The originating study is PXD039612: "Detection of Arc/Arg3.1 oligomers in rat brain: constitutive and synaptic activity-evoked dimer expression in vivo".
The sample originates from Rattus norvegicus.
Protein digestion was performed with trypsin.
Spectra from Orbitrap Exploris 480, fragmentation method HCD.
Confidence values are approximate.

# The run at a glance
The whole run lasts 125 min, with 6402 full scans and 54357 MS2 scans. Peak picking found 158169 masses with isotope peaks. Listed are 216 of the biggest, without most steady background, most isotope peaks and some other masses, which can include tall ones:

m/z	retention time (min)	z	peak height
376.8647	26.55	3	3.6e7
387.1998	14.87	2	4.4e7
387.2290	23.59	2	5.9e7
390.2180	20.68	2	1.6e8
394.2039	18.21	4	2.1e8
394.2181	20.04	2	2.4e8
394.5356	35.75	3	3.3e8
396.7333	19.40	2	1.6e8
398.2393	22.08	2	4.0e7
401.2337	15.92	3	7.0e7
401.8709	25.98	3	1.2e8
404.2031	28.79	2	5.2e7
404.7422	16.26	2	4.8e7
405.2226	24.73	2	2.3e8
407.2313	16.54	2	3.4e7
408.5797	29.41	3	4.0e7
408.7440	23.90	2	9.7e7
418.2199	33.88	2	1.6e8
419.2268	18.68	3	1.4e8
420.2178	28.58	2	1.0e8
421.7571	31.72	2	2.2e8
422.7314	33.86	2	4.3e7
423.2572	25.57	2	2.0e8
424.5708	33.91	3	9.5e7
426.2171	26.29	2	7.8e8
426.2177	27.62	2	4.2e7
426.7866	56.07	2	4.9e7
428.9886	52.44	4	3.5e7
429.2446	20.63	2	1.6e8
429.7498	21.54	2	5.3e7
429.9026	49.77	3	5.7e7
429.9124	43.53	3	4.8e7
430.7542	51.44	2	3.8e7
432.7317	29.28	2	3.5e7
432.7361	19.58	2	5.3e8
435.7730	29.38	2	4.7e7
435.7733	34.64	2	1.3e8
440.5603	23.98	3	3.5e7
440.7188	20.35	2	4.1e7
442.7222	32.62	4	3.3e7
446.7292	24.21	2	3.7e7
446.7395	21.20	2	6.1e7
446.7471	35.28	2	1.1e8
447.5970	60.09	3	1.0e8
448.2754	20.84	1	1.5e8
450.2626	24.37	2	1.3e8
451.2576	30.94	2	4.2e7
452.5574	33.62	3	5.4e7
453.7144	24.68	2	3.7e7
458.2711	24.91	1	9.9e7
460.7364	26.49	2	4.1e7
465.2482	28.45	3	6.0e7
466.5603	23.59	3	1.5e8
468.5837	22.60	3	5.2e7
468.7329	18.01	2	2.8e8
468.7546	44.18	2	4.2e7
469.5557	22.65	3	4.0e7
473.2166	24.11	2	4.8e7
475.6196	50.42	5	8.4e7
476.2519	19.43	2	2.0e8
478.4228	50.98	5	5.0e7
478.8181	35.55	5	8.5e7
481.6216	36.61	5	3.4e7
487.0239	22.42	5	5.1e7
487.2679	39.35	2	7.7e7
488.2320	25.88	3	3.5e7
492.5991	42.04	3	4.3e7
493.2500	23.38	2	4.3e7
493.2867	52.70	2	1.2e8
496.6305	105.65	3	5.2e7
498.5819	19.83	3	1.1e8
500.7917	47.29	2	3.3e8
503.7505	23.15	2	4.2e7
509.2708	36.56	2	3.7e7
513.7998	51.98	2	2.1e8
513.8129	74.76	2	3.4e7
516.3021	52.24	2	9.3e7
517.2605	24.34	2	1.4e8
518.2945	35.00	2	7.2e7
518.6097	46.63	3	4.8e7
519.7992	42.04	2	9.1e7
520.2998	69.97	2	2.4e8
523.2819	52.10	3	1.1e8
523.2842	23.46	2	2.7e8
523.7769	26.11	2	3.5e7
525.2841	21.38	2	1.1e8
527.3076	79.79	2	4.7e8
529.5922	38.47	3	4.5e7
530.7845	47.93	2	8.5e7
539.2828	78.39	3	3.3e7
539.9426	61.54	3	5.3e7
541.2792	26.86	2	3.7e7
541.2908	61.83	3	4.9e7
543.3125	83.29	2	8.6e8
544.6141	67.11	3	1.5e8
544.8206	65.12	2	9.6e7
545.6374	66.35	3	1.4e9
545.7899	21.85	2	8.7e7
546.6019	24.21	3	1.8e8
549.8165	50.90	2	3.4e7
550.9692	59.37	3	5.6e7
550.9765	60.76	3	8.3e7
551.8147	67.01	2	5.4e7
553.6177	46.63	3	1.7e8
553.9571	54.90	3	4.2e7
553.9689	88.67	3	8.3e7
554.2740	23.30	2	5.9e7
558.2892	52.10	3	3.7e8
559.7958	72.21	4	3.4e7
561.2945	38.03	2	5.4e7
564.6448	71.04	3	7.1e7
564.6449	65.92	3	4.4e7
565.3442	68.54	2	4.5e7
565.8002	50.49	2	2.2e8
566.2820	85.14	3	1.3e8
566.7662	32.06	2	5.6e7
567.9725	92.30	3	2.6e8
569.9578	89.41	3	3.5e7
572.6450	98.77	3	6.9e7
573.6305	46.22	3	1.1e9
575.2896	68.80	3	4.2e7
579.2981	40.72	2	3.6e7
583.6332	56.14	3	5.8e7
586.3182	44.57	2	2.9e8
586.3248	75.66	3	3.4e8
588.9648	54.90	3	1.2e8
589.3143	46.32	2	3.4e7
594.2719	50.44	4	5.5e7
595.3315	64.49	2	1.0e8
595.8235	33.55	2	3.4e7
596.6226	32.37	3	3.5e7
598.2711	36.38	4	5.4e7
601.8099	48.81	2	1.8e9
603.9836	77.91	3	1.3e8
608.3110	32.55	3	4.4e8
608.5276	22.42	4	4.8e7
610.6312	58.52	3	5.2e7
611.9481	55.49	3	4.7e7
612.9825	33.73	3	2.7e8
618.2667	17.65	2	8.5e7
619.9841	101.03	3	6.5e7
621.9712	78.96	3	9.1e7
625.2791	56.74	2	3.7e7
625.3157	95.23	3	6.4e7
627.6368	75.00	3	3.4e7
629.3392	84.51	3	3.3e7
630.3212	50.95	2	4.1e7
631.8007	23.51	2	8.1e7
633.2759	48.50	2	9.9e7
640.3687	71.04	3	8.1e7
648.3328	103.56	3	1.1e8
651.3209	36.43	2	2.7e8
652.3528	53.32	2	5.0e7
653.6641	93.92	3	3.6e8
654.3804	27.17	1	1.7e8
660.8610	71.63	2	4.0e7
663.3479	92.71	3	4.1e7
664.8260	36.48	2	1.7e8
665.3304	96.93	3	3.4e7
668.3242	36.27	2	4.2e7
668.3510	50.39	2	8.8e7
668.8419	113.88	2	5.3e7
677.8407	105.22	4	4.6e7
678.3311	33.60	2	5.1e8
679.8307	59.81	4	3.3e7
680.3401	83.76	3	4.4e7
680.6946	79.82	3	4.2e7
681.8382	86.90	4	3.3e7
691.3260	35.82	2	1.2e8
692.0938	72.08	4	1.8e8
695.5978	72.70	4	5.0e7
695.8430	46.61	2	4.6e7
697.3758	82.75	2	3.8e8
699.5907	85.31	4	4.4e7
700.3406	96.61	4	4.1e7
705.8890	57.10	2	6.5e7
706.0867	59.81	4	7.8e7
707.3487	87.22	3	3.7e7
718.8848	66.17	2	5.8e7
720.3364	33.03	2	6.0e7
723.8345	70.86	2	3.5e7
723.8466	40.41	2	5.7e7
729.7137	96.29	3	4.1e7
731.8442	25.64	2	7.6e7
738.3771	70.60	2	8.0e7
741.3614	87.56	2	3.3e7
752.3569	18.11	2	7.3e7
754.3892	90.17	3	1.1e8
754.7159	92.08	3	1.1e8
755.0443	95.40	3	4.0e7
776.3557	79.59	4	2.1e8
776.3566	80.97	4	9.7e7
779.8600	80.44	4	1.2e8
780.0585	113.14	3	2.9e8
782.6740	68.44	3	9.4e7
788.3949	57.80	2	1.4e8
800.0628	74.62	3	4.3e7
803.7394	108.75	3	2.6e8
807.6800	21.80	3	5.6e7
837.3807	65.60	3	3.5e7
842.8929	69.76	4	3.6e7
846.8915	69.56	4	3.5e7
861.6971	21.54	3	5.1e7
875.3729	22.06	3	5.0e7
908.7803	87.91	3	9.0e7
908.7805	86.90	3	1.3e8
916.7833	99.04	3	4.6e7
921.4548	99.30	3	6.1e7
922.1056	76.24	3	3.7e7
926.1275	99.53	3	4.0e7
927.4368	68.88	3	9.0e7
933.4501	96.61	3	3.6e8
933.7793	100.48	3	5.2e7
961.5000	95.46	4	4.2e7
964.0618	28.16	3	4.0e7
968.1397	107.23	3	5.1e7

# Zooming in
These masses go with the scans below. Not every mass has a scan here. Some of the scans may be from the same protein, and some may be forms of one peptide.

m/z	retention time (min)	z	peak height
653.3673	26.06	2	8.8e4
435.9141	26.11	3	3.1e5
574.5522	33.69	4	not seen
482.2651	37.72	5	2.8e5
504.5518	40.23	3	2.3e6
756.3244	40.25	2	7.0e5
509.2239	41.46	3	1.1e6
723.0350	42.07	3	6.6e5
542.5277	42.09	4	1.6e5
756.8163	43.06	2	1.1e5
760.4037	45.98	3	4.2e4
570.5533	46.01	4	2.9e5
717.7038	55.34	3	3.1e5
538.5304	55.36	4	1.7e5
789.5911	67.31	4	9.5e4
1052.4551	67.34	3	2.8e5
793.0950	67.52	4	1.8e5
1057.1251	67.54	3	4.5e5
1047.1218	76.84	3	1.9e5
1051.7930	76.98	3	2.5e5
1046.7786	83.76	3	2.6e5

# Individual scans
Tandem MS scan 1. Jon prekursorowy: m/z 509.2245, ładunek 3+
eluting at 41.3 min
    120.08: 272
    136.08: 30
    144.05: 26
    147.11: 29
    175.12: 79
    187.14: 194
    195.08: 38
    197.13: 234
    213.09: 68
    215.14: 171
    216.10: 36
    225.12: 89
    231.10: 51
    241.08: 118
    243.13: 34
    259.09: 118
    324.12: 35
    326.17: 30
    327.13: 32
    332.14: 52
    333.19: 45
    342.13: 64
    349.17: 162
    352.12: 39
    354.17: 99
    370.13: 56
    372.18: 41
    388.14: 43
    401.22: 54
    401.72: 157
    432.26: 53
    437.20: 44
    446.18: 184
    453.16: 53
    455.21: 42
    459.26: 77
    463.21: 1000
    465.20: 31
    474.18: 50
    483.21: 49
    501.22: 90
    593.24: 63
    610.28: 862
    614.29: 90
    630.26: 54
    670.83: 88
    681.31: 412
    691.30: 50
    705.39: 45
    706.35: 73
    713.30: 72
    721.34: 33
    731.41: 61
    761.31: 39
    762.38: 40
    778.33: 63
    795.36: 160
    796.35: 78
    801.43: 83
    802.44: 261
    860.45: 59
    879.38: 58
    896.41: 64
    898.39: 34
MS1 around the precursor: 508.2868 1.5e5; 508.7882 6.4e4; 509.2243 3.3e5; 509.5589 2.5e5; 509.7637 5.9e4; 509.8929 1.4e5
Best match: ELEEETNAFNC(+71.04)R - 90%
Source protein: Septin-8 (Septin8, B0BNF1)
Explained peaks:
- 120.08: immonium F
- 175.12: y1
- 213.09: int ET-H2O
- 215.14: a2
- 216.10: int TN
- 225.12: b2-H2O
- 231.10: int ET
- 241.08: int EE-H2O
- 243.13: b2
- 259.09: int EE
- 332.14: y2-NH3
- 349.17: y2
- 354.17: b3-H2O
- 370.13: int EEE-H2O
- 372.18: b3
- 388.14: int EEE
- 446.18: y3-NH3
- 463.21: y3
- 483.21: b4-H2O
- 501.22: b4
- 593.24: y4-NH3
- 610.28: y4
- 630.26: b5
- 681.31: y5
- 713.30: b6-H2O
- 778.33: y6-NH3
- 795.36: y6
- 879.38: y7-NH3
- 896.41: y7
- 898.39: b8-H2O

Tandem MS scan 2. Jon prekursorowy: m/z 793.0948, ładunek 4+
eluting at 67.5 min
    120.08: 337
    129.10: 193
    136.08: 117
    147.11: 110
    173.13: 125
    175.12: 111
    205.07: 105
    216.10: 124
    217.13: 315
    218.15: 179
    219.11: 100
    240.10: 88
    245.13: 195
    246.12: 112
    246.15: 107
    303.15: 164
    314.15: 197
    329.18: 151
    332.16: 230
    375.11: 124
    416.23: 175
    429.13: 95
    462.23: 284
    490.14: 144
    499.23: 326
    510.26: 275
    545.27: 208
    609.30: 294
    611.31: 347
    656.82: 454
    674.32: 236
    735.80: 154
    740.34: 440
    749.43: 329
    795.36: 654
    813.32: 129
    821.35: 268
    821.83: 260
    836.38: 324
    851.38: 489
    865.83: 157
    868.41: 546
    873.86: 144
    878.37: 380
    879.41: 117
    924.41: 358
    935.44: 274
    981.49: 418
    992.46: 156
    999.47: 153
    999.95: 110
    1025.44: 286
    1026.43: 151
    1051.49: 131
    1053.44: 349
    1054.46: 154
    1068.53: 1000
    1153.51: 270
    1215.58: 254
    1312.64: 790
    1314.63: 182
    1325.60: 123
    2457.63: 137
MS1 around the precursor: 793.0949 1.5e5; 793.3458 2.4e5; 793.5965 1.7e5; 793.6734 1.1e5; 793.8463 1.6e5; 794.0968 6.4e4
Best match: C(+57.02)K(+14.02)LEEM(+15.99)GFQDSDGDSQPFSLQETYEAK - 90%
Source protein: Septin-8 (Septin8, B0BNF1)
Explained peaks:
- 120.08: immonium F
- 129.10: y1-H2O
- 136.08: immonium Y
- 147.11: y1
- 205.07: int M(+15.99)G
- 216.10: int SQ
- 217.13: int PF-CO
- 218.15: y2
- 245.13: int PF
- 303.15: b2
- 314.15: int PFS-H2O
- 329.18: y3-H2O
- 332.16: int PFS
- 375.11: int DSDG
- 416.23: b3
- 510.26: y4
- 545.27: b4
- 611.31: y5
- 656.82: y11++
- 674.32: b5
- 735.80: b12++
- 740.34: y6
- 813.32: b14-NH3++
- 821.35: b6
- 821.83: b14++
- 851.38: y7-NH3
- 868.41: y7
- 878.37: b7
- 981.49: y8
- 999.95: y18-H2O++
- 1025.44: b8
- 1051.49: y9-NH3
- 1068.53: y9
- 1153.51: b9
- 1215.58: y10
- 1312.64: y11

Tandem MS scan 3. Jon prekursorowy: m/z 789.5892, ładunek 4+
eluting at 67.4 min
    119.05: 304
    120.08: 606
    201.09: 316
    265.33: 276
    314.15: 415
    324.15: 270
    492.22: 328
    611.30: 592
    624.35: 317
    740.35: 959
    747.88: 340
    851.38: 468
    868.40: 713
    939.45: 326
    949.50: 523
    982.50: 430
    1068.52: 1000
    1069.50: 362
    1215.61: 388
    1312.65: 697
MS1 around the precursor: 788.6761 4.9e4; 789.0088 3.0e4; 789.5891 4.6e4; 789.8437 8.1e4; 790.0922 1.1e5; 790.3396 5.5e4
Against scan 2, this peptide measures about 14.02 Da lighter. The peaks in common include that scan's y5, y6, y7, y9, y10 and y11.
Best match: C(+57.02)KLEEM(+15.99)GFQDSDGDSQPFSLQETYEAK - 60%
Source protein: Septin-8 (Septin8, B0BNF1), if the peptide is right
Explained peaks:
- 120.08: immonium F
- 611.30: y5
- 740.35: y6
- 851.38: y7-NH3
- 868.40: y7
- 1068.52: y9
- 1215.61: y10
- 1312.65: y11

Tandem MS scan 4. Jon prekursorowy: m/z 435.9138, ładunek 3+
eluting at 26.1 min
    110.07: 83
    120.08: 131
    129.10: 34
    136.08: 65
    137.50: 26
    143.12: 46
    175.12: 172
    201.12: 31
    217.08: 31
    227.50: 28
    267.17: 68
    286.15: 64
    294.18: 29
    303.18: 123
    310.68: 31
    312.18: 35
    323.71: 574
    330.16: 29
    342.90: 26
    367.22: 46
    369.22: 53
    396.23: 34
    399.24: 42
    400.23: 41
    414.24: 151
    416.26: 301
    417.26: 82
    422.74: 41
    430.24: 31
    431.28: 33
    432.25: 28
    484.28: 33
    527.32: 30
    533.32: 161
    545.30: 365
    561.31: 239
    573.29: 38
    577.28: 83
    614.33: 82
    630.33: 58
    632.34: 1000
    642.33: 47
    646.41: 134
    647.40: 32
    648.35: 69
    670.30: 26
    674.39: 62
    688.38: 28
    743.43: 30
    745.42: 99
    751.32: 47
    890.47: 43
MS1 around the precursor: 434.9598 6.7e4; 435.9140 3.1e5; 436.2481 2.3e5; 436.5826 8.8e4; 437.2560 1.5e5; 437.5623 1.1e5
Best match: RKEFLSELQR - 99%
Source protein: Septin-8 (Septin8, B0BNF1)
Explained peaks:
- 120.08: immonium F
- 175.12: y1
- 201.12: int LS
- 217.08: int SE
- 286.15: y2-NH3
- 303.18: y2
- 330.16: int LSE
- 396.23: b3-H2O
- 399.24: y3-NH3
- 414.24: b3
- 416.26: y3
- 430.24: precursor-NH3+++
- 533.32: a4
- 545.30: y4
- 561.31: b4
- 614.33: y5-H2O
- 632.34: y5
- 674.39: b5
- 743.43: b6-H2O
- 745.42: y6
- 890.47: b7

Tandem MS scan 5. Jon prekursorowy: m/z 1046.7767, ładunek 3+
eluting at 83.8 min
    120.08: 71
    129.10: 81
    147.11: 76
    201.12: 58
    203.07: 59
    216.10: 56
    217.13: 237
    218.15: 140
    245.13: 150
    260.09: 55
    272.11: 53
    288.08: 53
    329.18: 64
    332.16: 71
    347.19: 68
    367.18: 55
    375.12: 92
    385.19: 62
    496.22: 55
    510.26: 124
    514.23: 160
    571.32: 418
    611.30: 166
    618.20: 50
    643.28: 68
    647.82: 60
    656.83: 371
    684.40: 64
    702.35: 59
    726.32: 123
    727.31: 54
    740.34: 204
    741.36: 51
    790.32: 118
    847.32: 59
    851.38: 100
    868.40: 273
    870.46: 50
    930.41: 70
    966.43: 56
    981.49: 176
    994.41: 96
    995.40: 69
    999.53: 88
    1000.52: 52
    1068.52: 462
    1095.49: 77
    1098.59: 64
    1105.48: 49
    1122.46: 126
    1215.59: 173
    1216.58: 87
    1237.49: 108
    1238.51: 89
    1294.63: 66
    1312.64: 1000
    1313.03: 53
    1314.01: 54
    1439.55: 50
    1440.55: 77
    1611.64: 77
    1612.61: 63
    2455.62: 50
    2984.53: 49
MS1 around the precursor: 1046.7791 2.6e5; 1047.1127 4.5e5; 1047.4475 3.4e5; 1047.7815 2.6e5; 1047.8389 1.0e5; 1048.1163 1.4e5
Relative to scan 2, the neutral mass is about 31.04 Da lighter. Recurring here: scan 2's y5, y6, y7, y8, y9, y10, y11 and y11++. Moved by the same mass: that scan's b2 to 272.11, b3 to 385.19, b4 to 514.23, b5 to 643.28, b6 to 790.32.
Best match: C(+39.99)KLEEM(+15.99)GFQDSDGDSQPFSLQETYEAK - 75%
Source protein: Septin-8 (Septin8, B0BNF1), if the peptide is right
Explained peaks:
- 120.08: immonium F
- 129.10: y1-H2O
- 147.11: y1
- 201.12: y2-NH3
- 203.07: int DS
- 216.10: int SQ
- 217.13: int PF-CO
- 218.15: y2
- 245.13: int PF
- 260.09: int SDG
- 272.11: b2
- 288.08: int DGD
- 329.18: y3-H2O
- 332.16: int PFS
- 347.19: y3
- 367.18: b3-H2O
- 375.12: int DSDG
- 385.19: b3
- 496.22: b4-H2O
- 510.26: y4
- 514.23: b4
- 611.30: y5
- 643.28: b5
- 647.82: y11-H2O++
- 656.83: y11++
- 702.35: int PFSLQE
- 726.32: b6-CH4SO
- 740.34: y6
- 790.32: b6
- 851.38: y7-NH3
- 868.40: y7
- 930.41: b8-CH4SO
- 981.49: y8
- 994.41: b8
- 1068.52: y9
- 1122.46: b9
- 1215.59: y10
- 1237.49: b10
- 1294.63: y11-H2O
- 1312.64: y11
- 1313.03: y23++
- 1439.55: b12
- 1440.55: b12 M+1

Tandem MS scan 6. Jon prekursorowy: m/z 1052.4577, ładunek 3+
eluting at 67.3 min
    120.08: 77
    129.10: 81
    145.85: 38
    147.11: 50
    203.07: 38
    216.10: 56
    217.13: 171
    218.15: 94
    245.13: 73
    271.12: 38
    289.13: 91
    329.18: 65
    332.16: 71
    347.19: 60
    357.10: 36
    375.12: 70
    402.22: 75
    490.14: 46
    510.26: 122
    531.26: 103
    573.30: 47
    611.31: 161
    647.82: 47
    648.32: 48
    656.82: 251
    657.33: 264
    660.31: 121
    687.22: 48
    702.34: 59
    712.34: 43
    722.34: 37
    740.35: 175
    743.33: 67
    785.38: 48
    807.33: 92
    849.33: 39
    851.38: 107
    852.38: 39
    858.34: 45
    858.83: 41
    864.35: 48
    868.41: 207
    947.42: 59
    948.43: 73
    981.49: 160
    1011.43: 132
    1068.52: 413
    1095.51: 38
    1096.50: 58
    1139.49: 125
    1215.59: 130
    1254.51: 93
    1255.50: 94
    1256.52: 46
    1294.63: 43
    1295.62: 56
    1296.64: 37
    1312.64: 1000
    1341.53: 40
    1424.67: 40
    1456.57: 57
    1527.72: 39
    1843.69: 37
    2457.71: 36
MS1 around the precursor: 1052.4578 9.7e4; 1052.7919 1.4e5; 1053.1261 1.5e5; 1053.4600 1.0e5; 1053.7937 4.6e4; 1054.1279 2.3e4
Compared with scan 2, the neutral mass is about 14.00 Da lighter. Recurring here: scan 2's y5, y6, y7, y8, y9, y10, y11 and y11++. Shifted by that mass: that scan's b4 to 531.26, b6 to 807.33, b7 to 864.35, b8 to 1011.43, b9 to 1139.49.
Best match: C(+57.02)KLEEM(+15.99)GFQDSDGDSQPFSLQETYEAK - 99%
Source protein: Septin-8 (Septin8, B0BNF1)
Explained peaks:
- 120.08: immonium F
- 129.10: y1-H2O
- 147.11: y1
- 203.07: int DS
- 216.10: int SQ
- 217.13: int PF-CO
- 218.15: y2
- 245.13: int PF
- 271.12: b2-H2O
- 289.13: b2
- 329.18: y3-H2O
- 332.16: int PFS
- 347.19: y3
- 375.12: int DSDG
- 402.22: b3
- 510.26: y4
- 531.26: b4
- 573.30: int PFSLQ
- 611.31: y5
- 647.82: y11-H2O++
- 648.32: y11-NH3++
- 656.82: y11++
- 657.33: y11++ M+1
- 660.31: b5
- 702.34: int PFSLQE
- 712.34: y12-NH3++
- 722.34: y6-H2O
- 740.35: y6
- 807.33: b6
- 849.33: b15-H2O++
- 851.38: y7-NH3
- 858.34: b15++
- 864.35: b7
- 868.41: y7
- 981.49: y8
- 1011.43: b8
- 1068.52: y9
- 1139.49: b9
- 1215.59: y10
- 1254.51: b10
- 1255.50: b10 M+1
- 1294.63: y11-H2O
- 1295.62: y11-NH3
- 1312.64: y11
- 1341.53: b11
- 1456.57: b12
- 1527.72: y13
- 1843.69: b16

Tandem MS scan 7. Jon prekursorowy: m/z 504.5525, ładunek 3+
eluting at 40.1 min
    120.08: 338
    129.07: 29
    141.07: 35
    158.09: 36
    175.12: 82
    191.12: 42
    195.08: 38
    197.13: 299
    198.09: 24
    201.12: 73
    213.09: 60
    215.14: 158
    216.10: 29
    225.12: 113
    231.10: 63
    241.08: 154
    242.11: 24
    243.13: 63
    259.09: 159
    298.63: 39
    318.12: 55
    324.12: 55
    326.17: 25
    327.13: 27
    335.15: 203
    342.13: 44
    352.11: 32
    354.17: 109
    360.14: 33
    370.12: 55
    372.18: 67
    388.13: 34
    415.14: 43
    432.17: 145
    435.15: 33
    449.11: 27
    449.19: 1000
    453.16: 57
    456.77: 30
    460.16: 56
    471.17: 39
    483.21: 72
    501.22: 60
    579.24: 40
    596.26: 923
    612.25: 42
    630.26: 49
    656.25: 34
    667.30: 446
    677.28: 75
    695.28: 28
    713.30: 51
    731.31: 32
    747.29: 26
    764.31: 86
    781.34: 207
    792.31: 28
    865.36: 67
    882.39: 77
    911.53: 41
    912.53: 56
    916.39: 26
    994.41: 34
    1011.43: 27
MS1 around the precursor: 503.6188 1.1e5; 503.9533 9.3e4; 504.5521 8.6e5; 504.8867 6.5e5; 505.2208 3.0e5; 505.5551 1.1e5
Relative to scan 1, the neutral mass is about 14.02 Da lighter. Shared peaks include scan 1's b2, b3, b4, b5 and y1. Shifted by that mass: scan 1's y2 to 335.15, y3 to 449.19, y4 to 596.26, y5 to 667.30, y6 to 781.34.
Best match: ELEEETNAFNC(+57.02)R - 99%
Source protein: Septin-8 (Septin8, B0BNF1)
Explained peaks:
- 120.08: immonium F
- 158.09: y1-NH3
- 175.12: y1
- 198.09: int TN-H2O
- 213.09: int ET-H2O
- 215.14: a2
- 216.10: int TN
- 225.12: b2-H2O
- 231.10: int ET
- 241.08: int EE-H2O
- 243.13: b2
- 259.09: int EE
- 298.63: y4++
- 318.12: y2-NH3
- 335.15: y2
- 342.13: int EET-H2O
- 354.17: b3-H2O
- 360.14: int EET
- 370.12: int EEE-H2O
- 372.18: b3
- 388.13: int EEE
- 432.17: y3-NH3
- 449.19: y3
- 483.21: b4-H2O
- 501.22: b4
- 579.24: y4-NH3
- 596.26: y4
- 612.25: b5-H2O
- 630.26: b5
- 667.30: y5
- 713.30: b6-H2O
- 731.31: b6
- 764.31: y6-NH3
- 781.34: y6
- 865.36: y7-NH3
- 882.39: y7
- 916.39: b8
- 994.41: y8-NH3
- 1011.43: y8

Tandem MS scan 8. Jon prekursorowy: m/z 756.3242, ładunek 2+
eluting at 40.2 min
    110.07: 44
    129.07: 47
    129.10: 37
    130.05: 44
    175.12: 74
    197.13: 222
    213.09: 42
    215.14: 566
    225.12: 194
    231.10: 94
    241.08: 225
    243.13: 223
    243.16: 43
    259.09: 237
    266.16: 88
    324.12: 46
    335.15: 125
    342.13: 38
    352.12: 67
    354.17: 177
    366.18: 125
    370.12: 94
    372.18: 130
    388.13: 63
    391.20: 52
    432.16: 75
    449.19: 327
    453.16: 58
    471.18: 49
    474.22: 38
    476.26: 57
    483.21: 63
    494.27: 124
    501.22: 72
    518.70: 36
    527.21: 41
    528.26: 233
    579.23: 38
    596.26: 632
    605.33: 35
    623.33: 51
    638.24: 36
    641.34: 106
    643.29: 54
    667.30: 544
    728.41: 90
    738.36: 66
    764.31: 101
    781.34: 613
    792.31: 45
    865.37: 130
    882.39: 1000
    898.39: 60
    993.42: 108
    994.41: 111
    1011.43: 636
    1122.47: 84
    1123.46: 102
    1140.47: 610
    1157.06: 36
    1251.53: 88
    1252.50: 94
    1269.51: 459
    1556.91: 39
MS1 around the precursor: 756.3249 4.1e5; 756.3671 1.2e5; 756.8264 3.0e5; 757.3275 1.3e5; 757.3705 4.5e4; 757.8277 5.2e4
Same neutral mass as scan 7, in a different charge state and at about the same time. Shared peaks include that scan's y1, y2, y3, y4, y5, y6, y7 and y8.
Best match: ELEEETNAFNC(+57.02)R - 99%
Source protein: Septin-8 (Septin8, B0BNF1)
Explained peaks:
- 175.12: y1
- 213.09: int ET-H2O
- 215.14: a2
- 225.12: b2-H2O
- 231.10: int ET
- 241.08: int EE-H2O
- 243.13: b2
- 259.09: int EE
- 335.15: y2
- 354.17: b3-H2O
- 370.12: int EEE-H2O
- 372.18: b3
- 388.13: int EEE
- 432.16: y3-NH3
- 449.19: y3
- 483.21: b4-H2O
- 501.22: b4
- 579.23: y4-NH3
- 596.26: y4
- 667.30: y5
- 764.31: y6-NH3
- 781.34: y6
- 865.37: y7-NH3
- 882.39: y7
- 898.39: b8-H2O
- 993.42: y8-H2O
- 994.41: y8-NH3
- 1011.43: y8
- 1122.47: y9-H2O
- 1140.47: y9
- 1252.50: y10-NH3
- 1269.51: y10

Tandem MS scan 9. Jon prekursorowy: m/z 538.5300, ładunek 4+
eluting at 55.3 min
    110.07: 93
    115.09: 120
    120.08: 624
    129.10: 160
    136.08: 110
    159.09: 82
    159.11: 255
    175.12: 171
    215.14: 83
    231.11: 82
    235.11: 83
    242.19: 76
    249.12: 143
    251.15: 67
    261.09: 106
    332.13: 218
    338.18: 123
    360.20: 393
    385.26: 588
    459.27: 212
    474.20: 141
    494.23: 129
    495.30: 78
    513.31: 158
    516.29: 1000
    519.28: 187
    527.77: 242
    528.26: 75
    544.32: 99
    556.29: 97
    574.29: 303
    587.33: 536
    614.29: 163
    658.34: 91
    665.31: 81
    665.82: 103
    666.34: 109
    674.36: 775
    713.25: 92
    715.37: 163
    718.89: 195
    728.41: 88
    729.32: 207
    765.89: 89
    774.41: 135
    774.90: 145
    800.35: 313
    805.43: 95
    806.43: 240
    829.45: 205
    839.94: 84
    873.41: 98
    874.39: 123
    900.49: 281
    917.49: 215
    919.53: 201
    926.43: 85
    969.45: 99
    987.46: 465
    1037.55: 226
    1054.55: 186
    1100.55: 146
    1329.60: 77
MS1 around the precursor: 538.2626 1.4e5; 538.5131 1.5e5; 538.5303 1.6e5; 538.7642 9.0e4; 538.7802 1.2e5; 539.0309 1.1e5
Best match: AAMEALQSQALHATSQQPLR - 90%
Source protein: Septin-8 (Septin8, B0BNF1)
Explained peaks:
- 110.07: immonium H
- 115.09: a2
- 175.12: y1
- 332.13: int AME
- 385.26: y3
- 474.20: b5
- 513.31: y4
- 519.28: y9++
- 718.89: y13++
- 728.41: y6
- 774.41: y14-NH3++
- 829.45: y7
- 900.49: y8
- 1037.55: y9
Probably co-isolated: LTGFHETSNINDFSAGVANR (4+), giving b2 215.14, y3 360.20, y4 459.27, y5 516.29, b5 556.29, y6 587.33, y7 674.36, b8 873.41, b9 987.46, b12 1329.60

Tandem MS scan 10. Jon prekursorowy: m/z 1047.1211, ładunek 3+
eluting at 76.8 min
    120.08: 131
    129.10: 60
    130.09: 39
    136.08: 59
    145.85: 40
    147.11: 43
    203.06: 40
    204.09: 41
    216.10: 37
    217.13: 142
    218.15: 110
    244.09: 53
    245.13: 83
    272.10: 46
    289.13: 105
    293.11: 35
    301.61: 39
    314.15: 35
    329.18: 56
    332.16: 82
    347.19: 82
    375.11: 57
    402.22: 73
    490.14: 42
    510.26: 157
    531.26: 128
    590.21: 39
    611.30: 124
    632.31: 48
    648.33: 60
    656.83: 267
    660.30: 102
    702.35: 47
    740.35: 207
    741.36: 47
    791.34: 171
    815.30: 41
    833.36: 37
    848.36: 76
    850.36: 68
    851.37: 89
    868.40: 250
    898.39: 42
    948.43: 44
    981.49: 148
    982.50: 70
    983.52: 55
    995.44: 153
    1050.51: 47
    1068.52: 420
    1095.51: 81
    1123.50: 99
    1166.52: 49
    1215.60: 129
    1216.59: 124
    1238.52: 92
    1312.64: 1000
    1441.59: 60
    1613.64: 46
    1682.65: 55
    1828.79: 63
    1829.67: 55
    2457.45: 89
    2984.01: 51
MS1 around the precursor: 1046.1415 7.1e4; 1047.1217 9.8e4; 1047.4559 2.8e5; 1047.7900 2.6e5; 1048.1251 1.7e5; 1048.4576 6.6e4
Against scan 6, this peptide measures about 16.01 Da lighter. Recurring here: that scan's y5, y6, y7, y8, y9, y10, y11 and y11++. Shifted by that mass: scan 6's b7 to 848.36, b8 to 995.44, b9 to 1123.50, b10 to 1238.52.
Best match: C(+57.02)KLEEMGFQDSDGDSQPFSLQETYEAK - 99%
Source protein: Septin-8 (Septin8, B0BNF1)
Explained peaks:
- 120.08: immonium F
- 129.10: y1-H2O
- 130.09: y1-NH3
- 136.08: immonium Y
- 147.11: y1
- 203.06: int DS
- 216.10: int SQ
- 217.13: int PF-CO
- 218.15: y2
- 244.09: int QD
- 245.13: int PF
- 272.10: b2-NH3
- 289.13: b2
- 314.15: int PFS-H2O
- 329.18: y3-H2O
- 332.16: int PFS
- 347.19: y3
- 375.11: int DSDG
- 402.22: b3
- 510.26: y4
- 531.26: b4
- 611.30: y5
- 632.31: a5
- 656.83: y11++
- 660.30: b5
- 702.35: int PFSLQE
- 740.35: y6
- 791.34: b6
- 848.36: b7
- 851.37: y7-NH3
- 868.40: y7
- 981.49: y8
- 995.44: b8
- 1050.51: y9-H2O
- 1068.52: y9
- 1123.50: b9
- 1215.60: y10
- 1238.52: b10
- 1312.64: y11
- 1682.65: b15-NH3

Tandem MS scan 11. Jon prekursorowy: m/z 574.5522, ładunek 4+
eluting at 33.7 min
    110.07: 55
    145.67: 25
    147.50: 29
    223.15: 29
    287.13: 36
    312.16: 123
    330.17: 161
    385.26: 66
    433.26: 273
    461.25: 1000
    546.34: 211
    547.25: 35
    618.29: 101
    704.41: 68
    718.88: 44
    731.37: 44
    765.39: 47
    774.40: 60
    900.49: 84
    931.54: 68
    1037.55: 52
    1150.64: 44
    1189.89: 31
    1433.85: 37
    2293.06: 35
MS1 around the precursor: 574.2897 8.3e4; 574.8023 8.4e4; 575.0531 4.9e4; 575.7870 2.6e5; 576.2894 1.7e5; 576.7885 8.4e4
Against scan 9, this peptide measures about 144.09 Da heavier. Shared peaks include that scan's y3, y8, y9 and y13++. Moved by the same mass: that scan's b5 to 618.29 (b6 here).
Best match: KAAM(+15.99)EALQSQALHATSQQPLR - 90%
Source protein: Septin-8 (Septin8, B0BNF1)
Explained peaks:
- 110.07: immonium H
- 287.13: int SQA
- 385.26: y3
- 547.25: b5
- 618.29: b6
- 718.88: y13++
- 731.37: b7
- 774.40: y14-NH3++
- 900.49: y8
- 1037.55: y9
- 1150.64: y10

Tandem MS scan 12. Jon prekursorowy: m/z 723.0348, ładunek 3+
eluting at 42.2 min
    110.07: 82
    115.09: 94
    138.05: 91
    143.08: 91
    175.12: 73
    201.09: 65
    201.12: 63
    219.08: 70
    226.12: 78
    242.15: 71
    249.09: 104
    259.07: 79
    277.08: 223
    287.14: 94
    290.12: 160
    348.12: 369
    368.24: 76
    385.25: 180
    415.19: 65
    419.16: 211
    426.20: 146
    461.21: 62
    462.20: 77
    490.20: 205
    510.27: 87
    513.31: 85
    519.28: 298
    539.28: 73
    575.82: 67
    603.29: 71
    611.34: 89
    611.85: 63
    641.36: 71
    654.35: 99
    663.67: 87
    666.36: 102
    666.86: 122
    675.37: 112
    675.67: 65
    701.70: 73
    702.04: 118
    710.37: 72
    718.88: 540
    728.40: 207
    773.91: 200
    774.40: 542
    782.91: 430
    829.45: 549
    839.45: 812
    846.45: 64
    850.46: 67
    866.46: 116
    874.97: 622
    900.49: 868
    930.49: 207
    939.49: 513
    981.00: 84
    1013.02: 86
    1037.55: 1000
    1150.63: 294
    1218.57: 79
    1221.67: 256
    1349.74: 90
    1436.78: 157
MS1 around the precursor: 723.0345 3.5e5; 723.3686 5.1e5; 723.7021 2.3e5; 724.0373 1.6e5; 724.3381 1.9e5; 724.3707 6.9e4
Against scan 9, the neutral mass is about 15.99 Da heavier. The peaks in common include scan 9's y3, y4, y6, y7, y8, y9, y9++ and y13++. Moved by the same mass: that scan's b5 to 490.20.
Best match: AAM(+15.99)EALQSQALHATSQQPLR - 99%
Source protein: Septin-8 (Septin8, B0BNF1)
Explained peaks:
- 110.07: immonium H
- 115.09: a2
- 143.08: b2
- 175.12: y1
- 201.09: int EA
- 219.08: int AM(+15.99)
- 226.12: b3-CH4SO
- 242.15: int LQ
- 249.09: int M(+15.99)E-CO
- 259.07: int M(+15.99)E-H2O
- 277.08: int M(+15.99)E
- 287.14: int SQA
- 290.12: b3
- 348.12: int AM(+15.99)E
- 385.25: y3
- 415.19: int QSQA
- 419.16: b4
- 426.20: b5-CH4SO
- 461.21: int M(+15.99)EAL
- 462.20: a5
- 490.20: b5
- 510.27: y9-H2O++
- 513.31: y4
- 519.28: y9++
- 539.28: b6-CH4SO
- 575.82: y10++
- 603.29: b6
- 611.34: y11++
- 666.36: y12-H2O++
- 666.86: y12-NH3++
- 675.37: y12++
- 701.70: precursor-CH4SO+++
- 702.04: precursor-CH4SO+++ M+1
- 710.37: y13-NH3++
- 718.88: y13++
- 728.40: y6
- 773.91: y14-H2O++
- 774.40: y14-NH3++
- 782.91: y14++
- 829.45: y7
- 839.45: y15++
- 866.46: y16-NH3++
- 874.97: y16++
- 900.49: y8
- 930.49: y17-H2O++
- 939.49: y17++
- 1013.02: y18++
- 1037.55: y9
- 1150.63: y10
- 1221.67: y11

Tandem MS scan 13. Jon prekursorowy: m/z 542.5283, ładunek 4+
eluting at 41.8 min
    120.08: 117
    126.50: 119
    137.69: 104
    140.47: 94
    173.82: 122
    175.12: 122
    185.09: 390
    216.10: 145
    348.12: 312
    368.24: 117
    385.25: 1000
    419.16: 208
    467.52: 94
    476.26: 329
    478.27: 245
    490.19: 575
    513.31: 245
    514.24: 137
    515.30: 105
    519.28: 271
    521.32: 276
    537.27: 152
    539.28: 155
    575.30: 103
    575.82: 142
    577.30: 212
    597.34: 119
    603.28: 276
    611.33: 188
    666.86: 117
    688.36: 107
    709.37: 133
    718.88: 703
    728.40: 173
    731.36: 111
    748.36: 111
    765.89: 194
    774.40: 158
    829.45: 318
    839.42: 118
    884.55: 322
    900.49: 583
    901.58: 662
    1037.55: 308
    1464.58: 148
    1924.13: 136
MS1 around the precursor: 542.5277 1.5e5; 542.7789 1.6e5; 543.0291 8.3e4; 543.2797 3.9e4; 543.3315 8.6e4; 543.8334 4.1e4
Same neutral mass as scan 12, in a different charge state and at about the same time. Recurring here: scan 12's y6, y7, y8, y9, y9++, y10++, y11++ and y13++.
Best match: AAM(+15.99)EALQSQALHATSQQPLR - 99%
Source protein: Septin-8 (Septin8, B0BNF1)
Explained peaks:
- 175.12: y1
- 216.10: int QS
- 348.12: int AM(+15.99)E
- 368.24: y3-NH3
- 385.25: y3
- 419.16: b4
- 490.19: b5
- 513.31: y4
- 519.28: y9++
- 539.28: b6-CH4SO
- 575.82: y10++
- 603.28: b6
- 611.33: y11++
- 666.86: y12-NH3++
- 718.88: y13++
- 728.40: y6
- 774.40: y14-NH3++
- 829.45: y7
- 900.49: y8
- 1037.55: y9

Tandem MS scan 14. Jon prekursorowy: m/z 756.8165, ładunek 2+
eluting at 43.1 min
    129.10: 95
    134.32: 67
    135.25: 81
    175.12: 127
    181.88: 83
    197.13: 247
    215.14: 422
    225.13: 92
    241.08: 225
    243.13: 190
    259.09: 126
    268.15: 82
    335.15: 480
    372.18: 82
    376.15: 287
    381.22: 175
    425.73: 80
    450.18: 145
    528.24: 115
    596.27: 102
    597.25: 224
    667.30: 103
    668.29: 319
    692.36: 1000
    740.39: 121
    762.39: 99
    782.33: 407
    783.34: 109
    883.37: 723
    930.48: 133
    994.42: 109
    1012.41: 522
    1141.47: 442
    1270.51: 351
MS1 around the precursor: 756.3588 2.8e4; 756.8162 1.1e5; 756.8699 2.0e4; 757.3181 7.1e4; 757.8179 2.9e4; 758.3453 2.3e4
Relative to scan 7, the neutral mass is about 0.98 Da heavier. Recurring here: that scan's b2, b3, y1 and y2. Moved by the same mass: that scan's y3 to 450.18, y4 to 597.25, y5 to 668.29, y6 to 782.33, y7 to 883.37.
Best match: ELEEETNAFN(+0.98)C(+57.02)R - 99%
Source protein: Septin-8 (Septin8, B0BNF1)
Explained peaks:
- 175.12: y1
- 215.14: a2
- 225.13: b2-H2O
- 241.08: int EE-H2O
- 243.13: b2
- 259.09: int EE
- 335.15: y2
- 372.18: b3
- 450.18: y3
- 597.25: y4
- 668.29: y5
- 782.33: y6
- 883.37: y7
- 994.42: y8-H2O
- 1012.41: y8
- 1141.47: y9
- 1270.51: y10

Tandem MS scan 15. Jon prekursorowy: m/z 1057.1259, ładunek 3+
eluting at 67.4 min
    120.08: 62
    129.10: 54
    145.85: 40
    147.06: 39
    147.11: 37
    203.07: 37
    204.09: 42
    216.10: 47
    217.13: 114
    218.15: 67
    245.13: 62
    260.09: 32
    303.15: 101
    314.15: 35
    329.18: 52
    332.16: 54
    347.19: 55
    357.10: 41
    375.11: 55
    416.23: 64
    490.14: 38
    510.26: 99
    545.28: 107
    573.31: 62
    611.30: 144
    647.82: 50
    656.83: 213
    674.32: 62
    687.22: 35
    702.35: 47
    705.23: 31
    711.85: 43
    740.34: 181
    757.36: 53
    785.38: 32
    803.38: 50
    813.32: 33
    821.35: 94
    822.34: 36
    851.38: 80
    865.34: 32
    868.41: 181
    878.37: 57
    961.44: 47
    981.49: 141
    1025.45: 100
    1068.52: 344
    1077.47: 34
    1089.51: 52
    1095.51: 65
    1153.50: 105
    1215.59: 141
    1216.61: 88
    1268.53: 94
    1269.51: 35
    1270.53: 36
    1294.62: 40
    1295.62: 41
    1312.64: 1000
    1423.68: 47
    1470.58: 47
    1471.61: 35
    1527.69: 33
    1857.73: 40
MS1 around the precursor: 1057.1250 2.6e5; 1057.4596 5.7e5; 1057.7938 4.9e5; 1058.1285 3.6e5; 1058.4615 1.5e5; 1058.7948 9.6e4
Same neutral mass as scan 2, in a different charge state and at about the same time. Shared peaks include that scan's y5, y6, y7, y8, y9, y10, y11 and y11++.
Best match: C(+57.02)K(+14.02)LEEM(+15.99)GFQDSDGDSQPFSLQETYEAK - 90%
Source protein: Septin-8 (Septin8, B0BNF1)
Explained peaks:
- 120.08: immonium F
- 129.10: y1-H2O
- 147.11: y1
- 203.07: int DS
- 216.10: int SQ
- 217.13: int PF-CO
- 218.15: y2
- 245.13: int PF
- 260.09: int SDG
- 303.15: b2
- 314.15: int PFS-H2O
- 329.18: y3-H2O
- 332.16: int PFS
- 347.19: y3
- 375.11: int DSDG
- 416.23: b3
- 510.26: y4
- 545.28: b4
- 573.31: int PFSLQ
- 611.30: y5
- 647.82: y11-H2O++
- 656.83: y11++
- 674.32: b5
- 702.35: int PFSLQE
- 711.85: y12-H2O++
- 740.34: y6
- 757.36: b6-CH4SO
- 821.35: b6
- 851.38: y7-NH3
- 865.34: b15++
- 868.41: y7
- 878.37: b7
- 961.44: b8-CH4SO
- 981.49: y8
- 1025.45: b8
- 1068.52: y9
- 1153.50: b9
- 1215.59: y10
- 1268.53: b10
- 1295.62: y11-NH3
- 1312.64: y11
- 1423.68: y12-NH3
- 1470.58: b12
- 1857.73: b16

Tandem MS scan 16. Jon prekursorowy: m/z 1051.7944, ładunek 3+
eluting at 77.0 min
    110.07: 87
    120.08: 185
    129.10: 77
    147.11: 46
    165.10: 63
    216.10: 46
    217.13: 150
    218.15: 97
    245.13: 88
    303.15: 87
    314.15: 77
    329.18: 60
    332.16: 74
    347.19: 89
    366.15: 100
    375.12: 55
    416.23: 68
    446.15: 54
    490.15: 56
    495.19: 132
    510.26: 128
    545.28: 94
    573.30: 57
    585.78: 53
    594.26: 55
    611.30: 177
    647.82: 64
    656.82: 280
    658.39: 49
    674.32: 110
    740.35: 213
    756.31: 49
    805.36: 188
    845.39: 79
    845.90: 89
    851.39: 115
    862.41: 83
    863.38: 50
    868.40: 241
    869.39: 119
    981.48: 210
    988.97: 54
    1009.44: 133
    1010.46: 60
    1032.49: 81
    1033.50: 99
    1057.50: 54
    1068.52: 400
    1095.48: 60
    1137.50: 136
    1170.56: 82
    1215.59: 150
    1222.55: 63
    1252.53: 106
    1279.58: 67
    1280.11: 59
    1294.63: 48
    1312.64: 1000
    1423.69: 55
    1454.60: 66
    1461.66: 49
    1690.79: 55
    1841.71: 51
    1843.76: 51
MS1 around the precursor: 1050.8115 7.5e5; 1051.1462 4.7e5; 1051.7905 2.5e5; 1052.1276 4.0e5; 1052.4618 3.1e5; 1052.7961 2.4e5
Relative to scan 10, the neutral mass is about 14.02 Da heavier. The peaks in common include that scan's y5, y6, y7, y8, y9, y10, y11 and y11++. Shifted by that mass: that scan's b2 to 303.15, b3 to 416.23, b4 to 545.28, b5 to 674.32, b6 to 805.36.
Best match: C(+57.02)K(+14.02)LEEMGFQDSDGDSQPFSLQETYEAK - 90%
Source protein: Septin-8 (Septin8, B0BNF1)
Explained peaks:
- 120.08: immonium F
- 129.10: y1-H2O
- 147.11: y1
- 216.10: int SQ
- 217.13: int PF-CO
- 218.15: y2
- 245.13: int PF
- 303.15: b2
- 314.15: int PFS-H2O
- 329.18: y3-H2O
- 332.16: int PFS
- 347.19: y3
- 375.12: int DSDG
- 416.23: b3
- 446.15: int QDSD
- 510.26: y4
- 545.28: b4
- 573.30: int PFSLQ
- 611.30: y5
- 647.82: y11-H2O++
- 656.82: y11++
- 674.32: b5
- 740.35: y6
- 756.31: b13++
- 805.36: b6
- 851.39: y7-NH3
- 868.40: y7
- 981.48: y8
- 1009.44: b8
- 1068.52: y9
- 1137.50: b9
- 1215.59: y10
- 1252.53: b10
- 1294.63: y11-H2O
- 1312.64: y11
- 1423.69: y12-NH3
- 1454.60: b12
- 1841.71: b16

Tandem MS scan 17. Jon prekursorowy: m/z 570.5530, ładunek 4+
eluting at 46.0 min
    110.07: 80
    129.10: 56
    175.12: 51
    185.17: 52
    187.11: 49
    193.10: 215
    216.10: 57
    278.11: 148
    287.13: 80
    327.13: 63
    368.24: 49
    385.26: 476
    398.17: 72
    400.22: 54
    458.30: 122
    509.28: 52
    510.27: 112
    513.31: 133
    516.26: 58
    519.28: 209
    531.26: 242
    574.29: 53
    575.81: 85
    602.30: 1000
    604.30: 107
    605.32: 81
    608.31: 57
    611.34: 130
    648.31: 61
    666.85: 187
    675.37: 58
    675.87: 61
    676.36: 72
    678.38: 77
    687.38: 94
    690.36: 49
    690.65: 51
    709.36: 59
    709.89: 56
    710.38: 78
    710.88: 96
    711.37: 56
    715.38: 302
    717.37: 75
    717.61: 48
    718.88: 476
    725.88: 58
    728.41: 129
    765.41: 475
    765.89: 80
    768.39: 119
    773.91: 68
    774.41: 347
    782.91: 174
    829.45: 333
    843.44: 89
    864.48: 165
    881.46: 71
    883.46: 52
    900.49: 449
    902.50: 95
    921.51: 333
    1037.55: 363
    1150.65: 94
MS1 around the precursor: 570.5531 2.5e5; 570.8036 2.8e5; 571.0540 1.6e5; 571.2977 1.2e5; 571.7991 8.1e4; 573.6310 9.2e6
Relative to scan 11, this peptide measures about 16.00 Da lighter. The peaks in common include that scan's y3, y8, y9, y10 and y13++. Moved by the same mass: scan 11's b5 to 531.26, b6 to 602.30, b7 to 715.38.
Best match: KAAMEALQSQALHATSQQPLR - 99%
Source protein: Septin-8 (Septin8, B0BNF1)
Explained peaks:
- 110.07: immonium H
- 175.12: y1
- 193.10: b4-NH3++
- 216.10: int QS
- 287.13: int SQA
- 385.26: y3
- 400.22: int ALQS
- 510.27: y9-H2O++
- 513.31: y4
- 519.28: y9++
- 531.26: b5
- 575.81: y10++
- 602.30: b6
- 611.34: y11++
- 666.85: y12-NH3++
- 675.37: y12++
- 675.87: y12++ M+1
- 687.38: a7
- 690.36: b13++
- 711.37: y6-NH3
- 715.38: b7
- 717.37: b14-NH3++
- 718.88: y13++
- 725.88: b14++
- 728.41: y6
- 773.91: y14-H2O++
- 774.41: y14-NH3++
- 782.91: y14++
- 829.45: y7
- 843.44: b8
- 883.46: y8-NH3
- 900.49: y8
- 1037.55: y9
- 1150.65: y10

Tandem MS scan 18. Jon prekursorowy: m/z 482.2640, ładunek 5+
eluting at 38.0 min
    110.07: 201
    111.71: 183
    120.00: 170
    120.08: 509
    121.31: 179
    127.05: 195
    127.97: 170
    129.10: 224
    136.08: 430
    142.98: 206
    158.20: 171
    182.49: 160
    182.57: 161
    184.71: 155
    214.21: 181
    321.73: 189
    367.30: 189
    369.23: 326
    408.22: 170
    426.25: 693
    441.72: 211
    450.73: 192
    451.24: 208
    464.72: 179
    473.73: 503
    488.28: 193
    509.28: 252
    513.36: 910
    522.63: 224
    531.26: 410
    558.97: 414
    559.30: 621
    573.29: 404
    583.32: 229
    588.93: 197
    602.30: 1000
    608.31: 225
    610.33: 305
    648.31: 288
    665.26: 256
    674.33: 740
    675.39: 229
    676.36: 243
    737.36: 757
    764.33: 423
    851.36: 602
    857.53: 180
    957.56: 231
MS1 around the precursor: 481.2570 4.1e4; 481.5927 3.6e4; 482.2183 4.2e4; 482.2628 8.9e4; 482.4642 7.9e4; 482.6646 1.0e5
Compared with scan 17, the neutral mass is about 128.10 Da heavier. Shared peaks include that scan's b5 and b6. Moved by the same mass, divided by the ion's charge: that scan's y3 to 513.36 (y4 here), y7 to 957.56 (y8 here), y9++ to 583.32 (y10++ here), y11++ to 675.39 (y12++ here).
Best match: KAAMEALQSQALHATSQQPLRK - 90%
Source protein: Septin-8 (Septin8, B0BNF1)
Explained peaks:
- 110.07: immonium H
- 129.10: y1-H2O
- 513.36: y4
- 531.26: b5
- 583.32: y10++
- 602.30: b6
- 675.39: y12++
- 957.56: y8

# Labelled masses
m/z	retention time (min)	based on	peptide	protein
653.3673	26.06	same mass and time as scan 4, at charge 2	RKEFLSELQR	Septin8
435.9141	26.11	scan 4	RKEFLSELQR	Septin8
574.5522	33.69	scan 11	KAAM(+15.99)EALQSQALHATSQQPLR	Septin8
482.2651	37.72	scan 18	KAAMEALQSQALHATSQQPLRK	Septin8
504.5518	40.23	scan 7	ELEEETNAFNC(+57.02)R	Septin8
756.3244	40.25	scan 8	ELEEETNAFNC(+57.02)R	Septin8
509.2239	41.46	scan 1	ELEEETNAFNC(+71.04)R	Septin8
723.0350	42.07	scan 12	AAM(+15.99)EALQSQALHATSQQPLR	Septin8
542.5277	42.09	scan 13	AAM(+15.99)EALQSQALHATSQQPLR	Septin8
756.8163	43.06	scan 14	ELEEETNAFN(+0.98)C(+57.02)R	Septin8
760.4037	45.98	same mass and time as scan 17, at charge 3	KAAMEALQSQALHATSQQPLR	Septin8
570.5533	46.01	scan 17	KAAMEALQSQALHATSQQPLR	Septin8
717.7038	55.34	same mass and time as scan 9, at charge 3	AAMEALQSQALHATSQQPLR	Septin8
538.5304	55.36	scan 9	AAMEALQSQALHATSQQPLR	Septin8
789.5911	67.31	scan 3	C(+57.02)KLEEM(+15.99)GFQDSDGDSQPFSLQETYEAK (uncertain)	Septin8, if the peptide is right
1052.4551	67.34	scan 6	C(+57.02)KLEEM(+15.99)GFQDSDGDSQPFSLQETYEAK	Septin8
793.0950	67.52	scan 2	C(+57.02)K(+14.02)LEEM(+15.99)GFQDSDGDSQPFSLQETYEAK	Septin8
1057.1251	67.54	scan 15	C(+57.02)K(+14.02)LEEM(+15.99)GFQDSDGDSQPFSLQETYEAK	Septin8
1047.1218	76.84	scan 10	C(+57.02)KLEEMGFQDSDGDSQPFSLQETYEAK	Septin8
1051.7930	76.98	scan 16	C(+57.02)K(+14.02)LEEMGFQDSDGDSQPFSLQETYEAK	Septin8
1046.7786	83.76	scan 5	C(+39.99)KLEEM(+15.99)GFQDSDGDSQPFSLQETYEAK (uncertain)	Septin8, if the peptide is right

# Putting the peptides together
- Scans 1, 2, 4, 6, 7, 8, 9, 10, 11, 12, 13, 14, 15, 16, 17 and 18: 6 peptides of Septin-8 (Septin8, B0BNF1). These scans cover residues 303-339 and 390-423 of its 442 residues. Scans 3 and 5 may belong here too.